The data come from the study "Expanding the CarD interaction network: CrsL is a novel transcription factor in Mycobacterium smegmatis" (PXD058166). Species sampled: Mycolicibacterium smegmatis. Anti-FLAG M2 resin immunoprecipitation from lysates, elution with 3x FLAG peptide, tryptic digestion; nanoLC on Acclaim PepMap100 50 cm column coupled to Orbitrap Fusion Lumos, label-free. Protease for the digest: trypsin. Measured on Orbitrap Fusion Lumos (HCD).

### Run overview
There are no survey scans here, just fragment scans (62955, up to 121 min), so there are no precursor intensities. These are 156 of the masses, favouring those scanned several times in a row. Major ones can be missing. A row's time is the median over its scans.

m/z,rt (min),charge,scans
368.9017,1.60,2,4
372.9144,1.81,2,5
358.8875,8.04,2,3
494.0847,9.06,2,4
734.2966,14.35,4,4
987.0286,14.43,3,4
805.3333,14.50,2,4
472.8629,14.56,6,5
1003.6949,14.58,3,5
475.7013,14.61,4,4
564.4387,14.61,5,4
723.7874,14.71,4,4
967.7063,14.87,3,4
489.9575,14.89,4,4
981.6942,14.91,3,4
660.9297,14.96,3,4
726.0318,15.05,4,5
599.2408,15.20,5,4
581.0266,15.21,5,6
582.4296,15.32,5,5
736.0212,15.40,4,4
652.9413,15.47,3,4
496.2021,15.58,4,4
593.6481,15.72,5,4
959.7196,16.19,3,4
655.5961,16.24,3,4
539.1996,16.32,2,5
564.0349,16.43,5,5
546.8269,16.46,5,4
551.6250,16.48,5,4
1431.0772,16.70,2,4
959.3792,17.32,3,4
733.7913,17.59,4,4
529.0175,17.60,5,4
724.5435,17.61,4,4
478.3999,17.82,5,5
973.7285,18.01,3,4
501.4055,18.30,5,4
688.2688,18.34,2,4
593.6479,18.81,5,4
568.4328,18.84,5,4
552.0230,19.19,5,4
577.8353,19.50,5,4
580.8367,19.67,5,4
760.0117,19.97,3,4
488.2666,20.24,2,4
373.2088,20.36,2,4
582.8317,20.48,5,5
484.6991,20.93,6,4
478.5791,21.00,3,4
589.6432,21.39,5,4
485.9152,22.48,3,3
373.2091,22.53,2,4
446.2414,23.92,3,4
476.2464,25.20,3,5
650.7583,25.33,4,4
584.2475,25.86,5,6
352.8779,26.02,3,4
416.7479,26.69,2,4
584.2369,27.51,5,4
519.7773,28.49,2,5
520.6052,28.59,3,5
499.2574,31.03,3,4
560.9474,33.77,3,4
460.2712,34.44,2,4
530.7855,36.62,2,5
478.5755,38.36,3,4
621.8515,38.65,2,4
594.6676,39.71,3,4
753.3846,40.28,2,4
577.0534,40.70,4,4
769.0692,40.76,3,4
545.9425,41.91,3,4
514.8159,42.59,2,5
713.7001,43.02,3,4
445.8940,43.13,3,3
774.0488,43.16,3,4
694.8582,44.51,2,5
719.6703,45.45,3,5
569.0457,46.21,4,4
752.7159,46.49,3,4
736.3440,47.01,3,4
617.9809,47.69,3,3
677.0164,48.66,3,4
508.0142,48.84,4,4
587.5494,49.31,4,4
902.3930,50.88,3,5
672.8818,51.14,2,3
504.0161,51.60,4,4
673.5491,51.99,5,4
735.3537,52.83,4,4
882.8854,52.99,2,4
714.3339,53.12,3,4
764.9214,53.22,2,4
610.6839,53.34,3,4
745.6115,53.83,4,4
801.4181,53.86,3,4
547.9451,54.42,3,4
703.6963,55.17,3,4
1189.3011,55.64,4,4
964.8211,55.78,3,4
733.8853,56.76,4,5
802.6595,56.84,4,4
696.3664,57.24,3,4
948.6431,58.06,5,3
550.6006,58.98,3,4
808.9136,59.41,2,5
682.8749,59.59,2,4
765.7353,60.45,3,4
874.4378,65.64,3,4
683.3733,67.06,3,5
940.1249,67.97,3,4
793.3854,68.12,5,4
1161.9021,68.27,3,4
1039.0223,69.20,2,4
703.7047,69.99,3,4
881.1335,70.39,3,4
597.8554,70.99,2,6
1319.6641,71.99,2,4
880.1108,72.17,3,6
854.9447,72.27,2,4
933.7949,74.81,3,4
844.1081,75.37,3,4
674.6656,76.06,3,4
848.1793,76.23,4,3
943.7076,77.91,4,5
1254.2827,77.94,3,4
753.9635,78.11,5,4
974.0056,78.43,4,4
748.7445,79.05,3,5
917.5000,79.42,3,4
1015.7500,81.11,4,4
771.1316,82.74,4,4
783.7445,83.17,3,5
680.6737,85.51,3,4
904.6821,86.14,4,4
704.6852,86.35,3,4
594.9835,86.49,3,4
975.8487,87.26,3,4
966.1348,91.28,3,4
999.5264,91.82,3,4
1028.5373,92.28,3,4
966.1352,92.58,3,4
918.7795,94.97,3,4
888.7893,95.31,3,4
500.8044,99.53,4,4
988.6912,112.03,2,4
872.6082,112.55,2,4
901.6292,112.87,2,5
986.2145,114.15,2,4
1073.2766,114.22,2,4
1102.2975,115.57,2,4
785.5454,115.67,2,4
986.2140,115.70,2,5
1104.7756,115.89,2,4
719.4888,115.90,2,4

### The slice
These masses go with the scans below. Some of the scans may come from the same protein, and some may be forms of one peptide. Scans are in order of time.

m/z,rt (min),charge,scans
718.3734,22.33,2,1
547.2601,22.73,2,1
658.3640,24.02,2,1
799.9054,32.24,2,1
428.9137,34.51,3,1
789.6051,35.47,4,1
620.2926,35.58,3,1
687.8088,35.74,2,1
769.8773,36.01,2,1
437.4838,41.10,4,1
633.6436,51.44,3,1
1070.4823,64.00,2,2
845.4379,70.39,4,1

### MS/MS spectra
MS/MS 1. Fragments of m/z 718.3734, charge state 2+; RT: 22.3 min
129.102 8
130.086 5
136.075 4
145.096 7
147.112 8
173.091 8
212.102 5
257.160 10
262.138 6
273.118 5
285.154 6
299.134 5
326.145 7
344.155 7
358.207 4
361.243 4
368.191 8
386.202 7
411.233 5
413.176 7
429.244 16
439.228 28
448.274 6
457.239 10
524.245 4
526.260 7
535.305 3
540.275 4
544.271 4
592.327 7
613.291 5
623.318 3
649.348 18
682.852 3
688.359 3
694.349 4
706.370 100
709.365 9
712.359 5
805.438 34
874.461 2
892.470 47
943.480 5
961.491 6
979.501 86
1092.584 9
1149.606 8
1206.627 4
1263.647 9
Peptide candidates: {"ATGGGLSSVGGGSSTIK": 0.99}
Matched peaks: 706.370 y8 | 979.501 y11 | 892.470 y10 | 805.438 y9 | 439.228 b6-H2O | 649.348 y7 | 429.244 a6 | 457.239 b6 | 1092.584 y12 | 1263.647 y15 | 709.365 parent-H2O 2+ | 129.102 y1-H2O | 147.112 y1 | 1149.606 y13 | 173.091 b2 | 344.155 b5 | 526.260 b7-H2O | 326.145 b5-H2O | 145.096 a2 | 592.327 y6 | 448.274 y4 | 961.491 y11-H2O | 285.154 int(GGGL) | 712.359 b9-H2O | 212.102 b3-H2O | 613.291 b8-H2O | 273.118 int(TGGG) | 130.086 y1-NH3 | 361.243 y3 | 544.271 b7 | 1206.627 y14 | 535.305 y5 | 682.852 y16 2+ | 623.318 y15-H2O 2+ | 688.359 y8-H2O | 874.461 y10-H2O

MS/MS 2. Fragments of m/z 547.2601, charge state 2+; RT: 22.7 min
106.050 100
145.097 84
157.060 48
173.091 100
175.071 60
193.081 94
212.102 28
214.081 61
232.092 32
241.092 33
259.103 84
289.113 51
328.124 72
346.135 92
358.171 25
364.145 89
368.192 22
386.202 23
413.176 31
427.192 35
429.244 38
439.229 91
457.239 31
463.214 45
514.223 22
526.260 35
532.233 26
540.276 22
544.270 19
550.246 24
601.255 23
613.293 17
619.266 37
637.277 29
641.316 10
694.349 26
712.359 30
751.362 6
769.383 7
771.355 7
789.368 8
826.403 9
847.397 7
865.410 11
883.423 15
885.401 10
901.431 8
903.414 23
Against scan 1, this peptide measures about 342.23 Da lighter. The peaks in common include scan 1's b2, b6 and b7. Shifted by that mass: scan 1's y4 to 106.050 (y1 here), y5 to 193.081 (y2 here), y8 to 364.145 (y5 here), y9 to 463.214 (y6 here), y10 to 550.246 (y7 here).
Peptide candidates: {"ATGGGLSSVGGGSS": 0.99}
Matched peaks: 173.091 b2 | 106.050 y1 | 193.081 y2 | 346.135 y5-H2O | 439.229 b6-H2O | 364.145 y5 | 259.103 int(GGGS) | 145.097 a2 | 175.071 y2-H2O | 289.113 y4-H2O | 463.214 y6 | 429.244 a6 | 619.266 y8-H2O | 526.260 b7-H2O | 232.092 y3-H2O | 457.239 b6 | 712.359 b9-H2O | 637.277 y8 | 212.102 b3-H2O | 532.233 y7-H2O | 550.246 y7 | 903.414 y12-H2O | 544.270 b7 | 613.293 b8-H2O | 883.423 b12-H2O | 826.403 b11-H2O | 789.368 y10-H2O | 901.431 b12 | 769.383 b10-H2O

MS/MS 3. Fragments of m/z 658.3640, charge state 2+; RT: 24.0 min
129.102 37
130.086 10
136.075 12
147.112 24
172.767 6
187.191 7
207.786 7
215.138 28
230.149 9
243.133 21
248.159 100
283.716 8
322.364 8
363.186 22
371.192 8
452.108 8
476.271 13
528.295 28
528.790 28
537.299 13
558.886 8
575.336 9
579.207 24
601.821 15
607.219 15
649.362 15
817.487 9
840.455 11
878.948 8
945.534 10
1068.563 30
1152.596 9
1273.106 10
Peptide candidates: {"LEQQNKVLDTK": 0.99}
Matched peaks: 248.159 y2 | 129.102 y1-H2O | 1068.563 b9 | 528.295 y9-H2O 2+ | 215.138 a2 | 528.790 y9-NH3 2+ | 147.112 y1 | 363.186 y3 | 243.133 b2 | 649.362 parent-H2O 2+ | 601.821 y10 2+ | 476.271 y4 | 537.299 y9 2+ | 840.455 b7 | 130.086 y1-NH3 | 945.534 y8 | 1152.596 b10-NH3 | 575.336 y5 | 230.149 y2-H2O | 371.192 b3

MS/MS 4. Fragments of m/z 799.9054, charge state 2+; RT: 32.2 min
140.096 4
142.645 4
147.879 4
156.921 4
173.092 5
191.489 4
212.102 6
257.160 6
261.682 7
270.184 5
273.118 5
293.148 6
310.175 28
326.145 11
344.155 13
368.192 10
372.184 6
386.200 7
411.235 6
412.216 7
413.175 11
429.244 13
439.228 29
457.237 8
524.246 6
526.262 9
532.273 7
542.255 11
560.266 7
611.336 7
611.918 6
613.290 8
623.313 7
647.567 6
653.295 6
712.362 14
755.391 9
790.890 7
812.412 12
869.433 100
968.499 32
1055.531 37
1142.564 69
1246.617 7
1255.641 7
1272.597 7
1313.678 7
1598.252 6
Relative to scan 1, this peptide measures about 163.06 Da heavier. The peaks in common include scan 1's b2, b5 and b6. Shifted by that mass: scan 1's y1 to 310.175 (y2 here), y4 to 611.336 (y5 here), y6 to 755.391 (y7 here), y7 to 812.412 (y8 here), y8 to 869.433 (y9 here).
Peptide candidates: {"ATGGGLSSVGGGSSTIKY": 0.99}
Matched peaks: 869.433 y9 | 1142.564 y12 | 1055.531 y11 | 968.499 y10 | 439.228 b6-H2O | 310.175 y2 | 712.362 b9-H2O | 429.244 a6 | 344.155 b5 | 812.412 y8 | 326.145 b5-H2O | 526.262 b7-H2O | 755.391 y7 | 613.290 b8-H2O | 457.237 b6 | 611.336 y5 | 1255.641 y13 | 790.890 parent-H2O 2+ | 293.148 y2-NH3 | 212.102 b3-H2O | 273.118 int(TGGG) | 173.092 b2

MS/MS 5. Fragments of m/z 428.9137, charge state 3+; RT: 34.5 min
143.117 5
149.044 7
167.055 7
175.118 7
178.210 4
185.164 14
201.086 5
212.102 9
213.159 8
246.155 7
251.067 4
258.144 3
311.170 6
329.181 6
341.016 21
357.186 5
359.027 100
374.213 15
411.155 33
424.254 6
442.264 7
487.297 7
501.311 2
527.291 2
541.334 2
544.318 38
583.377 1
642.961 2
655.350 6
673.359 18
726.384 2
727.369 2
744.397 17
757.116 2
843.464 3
Peptide candidates: {"VIASAVAEGLQAR": 0.99}
Matched peaks: 544.318 y5 | 673.359 y6 | 744.397 y7 | 374.213 y3 | 185.164 a2 | 213.159 b2 | 175.118 y1 | 442.264 b5 | 487.297 y4 | 246.155 y2 | 329.181 int(ASAV) | 424.254 b5-H2O | 655.350 y6-H2O | 357.186 y3-NH3 | 201.086 int(AE) | 258.144 int(SAV) | 843.464 y8 | 541.334 b6 | 726.384 y7-H2O | 727.369 y7-NH3 | 527.291 y5-NH3

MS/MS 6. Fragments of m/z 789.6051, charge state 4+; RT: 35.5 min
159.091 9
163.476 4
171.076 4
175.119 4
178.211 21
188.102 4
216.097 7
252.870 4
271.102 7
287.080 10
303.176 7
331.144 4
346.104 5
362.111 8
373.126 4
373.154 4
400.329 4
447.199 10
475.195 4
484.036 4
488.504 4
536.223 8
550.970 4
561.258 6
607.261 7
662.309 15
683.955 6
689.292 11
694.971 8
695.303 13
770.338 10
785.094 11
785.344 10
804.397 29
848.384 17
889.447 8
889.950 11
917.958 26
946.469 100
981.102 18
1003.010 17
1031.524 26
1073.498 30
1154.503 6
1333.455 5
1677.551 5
Peptide candidates: {"NTDELRENWNESHRWDPQWTEEQR": 0.90}
Matched peaks: 1073.498 y8 | 848.384 y6 | 662.309 y5 | 695.303 b16 3+ isotope | 785.094 parent-H2O 4+ | 785.344 parent-NH3 4+ | 159.091 Imm-W | 694.971 b16 3+ | 303.176 y2 | 216.097 b2 | 561.258 y4 | 1154.503 b18 2+ | 175.119 y1 | 188.102 a2

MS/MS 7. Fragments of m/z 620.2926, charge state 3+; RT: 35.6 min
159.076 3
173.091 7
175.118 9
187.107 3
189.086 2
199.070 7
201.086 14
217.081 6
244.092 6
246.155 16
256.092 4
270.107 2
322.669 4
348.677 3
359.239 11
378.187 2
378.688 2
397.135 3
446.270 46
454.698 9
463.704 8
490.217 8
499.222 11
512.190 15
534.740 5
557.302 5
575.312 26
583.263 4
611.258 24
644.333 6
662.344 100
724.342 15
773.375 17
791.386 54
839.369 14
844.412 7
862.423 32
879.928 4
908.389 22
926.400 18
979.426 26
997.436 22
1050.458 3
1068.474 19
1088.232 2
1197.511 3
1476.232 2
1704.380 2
Peptide candidates: {"DQMHVIDSAAESESLAR": 0.99}
Matched peaks: 662.344 y6 | 791.386 y7 | 446.270 y4 | 862.423 y8 | 979.426 b9-H2O | 575.312 y5 | 611.258 b5 | 997.436 b9 | 908.389 b8-H2O | 1068.474 b10 | 926.400 b8 | 773.375 y7-H2O | 246.155 y2 | 724.342 b6 | 512.190 b4 | 201.086 int(AE) | 839.369 b7 | 499.222 b9 2+ | 359.239 y3 | 175.118 y1 | 454.698 b8-H2O 2+ | 490.217 b9-H2O 2+ | 463.704 b8 2+ | 199.070 int(ES-H2O) | 844.412 y8-H2O | 173.091 int(AE-CO) | 217.081 int(ES) | 644.333 y6-H2O | 244.092 b2 | 534.740 b10 2+ | 557.302 y5-H2O | 583.263 a5 | 322.669 y6-H2O 2+ | 1050.458 b10-H2O | 1197.511 b11 | 159.076 int(SA) | 189.086 int(ES-CO)

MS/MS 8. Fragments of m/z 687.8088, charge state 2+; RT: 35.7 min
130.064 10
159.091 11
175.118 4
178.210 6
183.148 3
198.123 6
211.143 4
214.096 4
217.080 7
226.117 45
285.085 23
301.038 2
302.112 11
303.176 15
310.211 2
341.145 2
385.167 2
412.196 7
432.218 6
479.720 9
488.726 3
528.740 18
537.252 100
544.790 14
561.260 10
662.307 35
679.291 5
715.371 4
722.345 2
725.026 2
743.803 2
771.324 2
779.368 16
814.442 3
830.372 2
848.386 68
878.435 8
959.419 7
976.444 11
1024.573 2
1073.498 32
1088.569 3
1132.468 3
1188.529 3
Compared with scan 6, this peptide measures about 1780.79 Da lighter. The peaks in common include scan 6's y1, y2, y4, y5, y6 and y8.
Peptide candidates: {"WDPQWTEEQR": 0.99}
Matched peaks: 537.252 y8 2+ | 848.386 y6 | 226.117 int(PQ) | 662.307 y5 | 1073.498 y8 | 528.740 y8-NH3 2+ | 303.176 y2 | 976.444 y7 | 159.091 Imm-W | 302.112 b2 | 561.260 y4 | 479.720 y7-H2O 2+ | 412.196 int(PQW) | 959.419 y7-NH3 | 432.218 y3 | 198.123 int(PQ-CO) | 679.291 parent-NH3 2+ | 175.118 y1 | 488.726 y7 2+ | 1188.529 y9 | 830.372 y6-H2O | 771.324 int(PQWTEE) | 341.145 int(DPQ)
Probably mixed in: SEAPLVGTGM[+15.9949]ELR/2 at m/z 688.35, with 217.080 b2 | 385.167 b4 | 722.345 y6 | 779.368 y7 | 878.435 y8 | 1088.569 y10

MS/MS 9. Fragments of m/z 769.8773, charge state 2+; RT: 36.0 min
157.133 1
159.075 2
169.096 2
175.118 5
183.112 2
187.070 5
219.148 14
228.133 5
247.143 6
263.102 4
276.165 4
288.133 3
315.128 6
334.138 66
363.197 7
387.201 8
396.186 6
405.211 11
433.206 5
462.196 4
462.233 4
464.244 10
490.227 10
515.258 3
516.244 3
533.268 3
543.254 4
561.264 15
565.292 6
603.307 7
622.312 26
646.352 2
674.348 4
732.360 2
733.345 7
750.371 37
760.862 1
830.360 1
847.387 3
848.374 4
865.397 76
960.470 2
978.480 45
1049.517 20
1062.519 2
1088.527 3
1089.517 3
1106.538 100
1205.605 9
Peptide candidates: {"ADFVGAIDQGTTSTR": 0.99}
Matched peaks: 1106.538 y11 | 865.397 y8 | 334.138 b3 | 978.480 y9 | 750.371 y7 | 622.312 y6 | 1049.517 y10 | 561.264 b6 | 219.148 int(FV-CO) | 405.211 a4 | 490.227 b5 | 464.244 y4 | 1205.605 y12 | 733.345 y7-NH3 | 603.307 y12 2+ | 363.197 y3 | 565.292 y5 | 247.143 int(FV) | 433.206 b4 | 175.118 y1 | 228.133 int(VGA) | 187.070 b2 | 674.348 b7 | 543.254 b6-H2O | 263.102 int(DF) | 462.233 a5 | 848.374 y8-NH3 | 276.165 y2 | 533.268 a6 | 1088.527 y11-H2O | 847.387 y8-H2O | 1089.517 y11-NH3 | 732.360 y7-H2O | 960.470 y9-H2O | 646.352 a7 | 159.075 a2 | 760.862 parent-H2O 2+

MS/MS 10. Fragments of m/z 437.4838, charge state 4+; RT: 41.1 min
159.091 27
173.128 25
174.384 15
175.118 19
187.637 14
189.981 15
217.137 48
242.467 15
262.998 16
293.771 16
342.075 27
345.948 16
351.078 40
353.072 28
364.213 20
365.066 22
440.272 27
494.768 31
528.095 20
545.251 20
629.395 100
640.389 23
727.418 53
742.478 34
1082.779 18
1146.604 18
Peptide candidates: {"WLGGMLTNFSTVHKR": 0.90}
Matched peaks: 727.418 y6 | 494.768 y8 2+ | 159.091 Imm-W | 440.272 y3 | 640.389 y5 | 545.251 b5 | 364.213 y6 2+ | 175.118 y1

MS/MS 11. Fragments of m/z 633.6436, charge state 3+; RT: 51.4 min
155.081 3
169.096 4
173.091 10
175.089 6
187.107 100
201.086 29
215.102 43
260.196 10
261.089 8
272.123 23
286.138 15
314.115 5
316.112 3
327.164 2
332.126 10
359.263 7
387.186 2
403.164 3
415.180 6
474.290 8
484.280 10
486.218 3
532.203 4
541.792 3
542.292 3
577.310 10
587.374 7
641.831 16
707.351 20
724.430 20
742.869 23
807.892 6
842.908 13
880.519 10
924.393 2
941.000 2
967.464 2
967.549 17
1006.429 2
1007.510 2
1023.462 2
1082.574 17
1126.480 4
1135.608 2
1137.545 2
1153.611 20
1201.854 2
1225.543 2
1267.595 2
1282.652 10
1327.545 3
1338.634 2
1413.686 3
Peptide candidates: {"DVAEAMEADSGVHLDVLK": 0.99}
Matched peaks: 187.107 a2 | 215.102 b2 | 201.086 int(AE) | 272.123 int(AEA) | 742.869 y14 2+ | 707.351 y13 2+ | 1153.611 y11 | 724.430 y6 | 967.549 y9 | 1082.574 y10 | 641.831 y12 2+ | 286.138 b3 | 842.908 y16 2+ | 260.196 y2 | 880.519 y8 | 577.310 y11 2+ | 1282.652 y12 | 332.126 int(EAM) | 173.091 int(AE-CO) | 484.280 y9 2+ | 261.089 int(ME) | 474.290 y4 | 359.263 y3 | 587.374 y5 | 415.180 b4 | 314.115 int(EAM-H2O) | 542.292 y10 2+ isotope | 1413.686 y13 | 541.792 y10 2+ | 486.218 b5 | 403.164 int(AEAM) | 316.112 int(EAD) | 387.186 a4 | 1135.608 y11-H2O

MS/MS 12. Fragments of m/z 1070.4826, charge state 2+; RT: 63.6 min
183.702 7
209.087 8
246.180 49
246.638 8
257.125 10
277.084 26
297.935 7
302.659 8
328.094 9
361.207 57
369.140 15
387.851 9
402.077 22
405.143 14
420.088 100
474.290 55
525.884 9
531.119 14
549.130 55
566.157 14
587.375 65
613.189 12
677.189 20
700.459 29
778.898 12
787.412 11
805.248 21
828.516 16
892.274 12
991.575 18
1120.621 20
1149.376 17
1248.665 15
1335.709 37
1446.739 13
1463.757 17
Peptide candidates: not identified

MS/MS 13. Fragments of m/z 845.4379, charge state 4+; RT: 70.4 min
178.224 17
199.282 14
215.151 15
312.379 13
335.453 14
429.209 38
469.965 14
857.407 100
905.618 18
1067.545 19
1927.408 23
Peptide candidates: {"KLGIPVIAILDTNC[+57.0215]DPDVVDYPIPGNDDAIR": 0.60, "other": 0.40}
Matched peaks: 857.407 y8 | 429.209 y8 2+ | 1067.545 y10 | 905.618 b9

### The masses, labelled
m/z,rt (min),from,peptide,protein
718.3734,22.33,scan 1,ATGGGLSSVGGGSSTIK,"KRT6B of Homo sapiens (or a close relative), a contaminant"
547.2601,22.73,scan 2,ATGGGLSSVGGGSS,"KRT6B of Homo sapiens (or a close relative), a contaminant"
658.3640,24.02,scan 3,LEQQNKVLDTK,"KRT6B of Homo sapiens (or a close relative), a contaminant"
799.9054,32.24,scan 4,ATGGGLSSVGGGSSTIKY,"KRT6B of Homo sapiens (or a close relative), a contaminant"
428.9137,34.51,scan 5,VIASAVAEGLQAR,rpsB
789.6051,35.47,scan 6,NTDELRENWNESHRWDPQWTEEQR,glpK
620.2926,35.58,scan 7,DQMHVIDSAAESESLAR,glpK
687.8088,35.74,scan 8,WDPQWTEEQR,glpK
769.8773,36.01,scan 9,ADFVGAIDQGTTSTR,glpK
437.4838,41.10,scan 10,WLGGMLTNFSTVHKR,rpsB
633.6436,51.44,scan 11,DVAEAMEADSGVHLDVLK,glpK
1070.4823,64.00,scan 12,unlabelled,-
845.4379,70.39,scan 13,KLGIPVIAILDTNC[+57.0215]DPDVVDYPIPGNDDAIR (uncertain),"rpsB, if the peptide is right"

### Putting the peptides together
- Scans 1, 2, 3 and 4: 4 peptides of Keratin, type II cytoskeletal 6B (KRT6B, P04259, Homo sapiens), a common contaminant. These scans cover residues 184-194 and 534-551 of its 564 residues.
- Scans 5 and 10: 2 peptides of Small ribosomal subunit protein uS2 (rpsB, A0QVB8). These scans cover residues 96-110 and 216-228 of its 277 residues. Scan 13 may belong here too.
- Scans 6, 7, 8, 9 and 11: 5 peptides of Glycerol kinase (glpK, I7FVN6). These scans cover residues 2-16, 322-338, 394-411 and 461-484 of its 505 residues.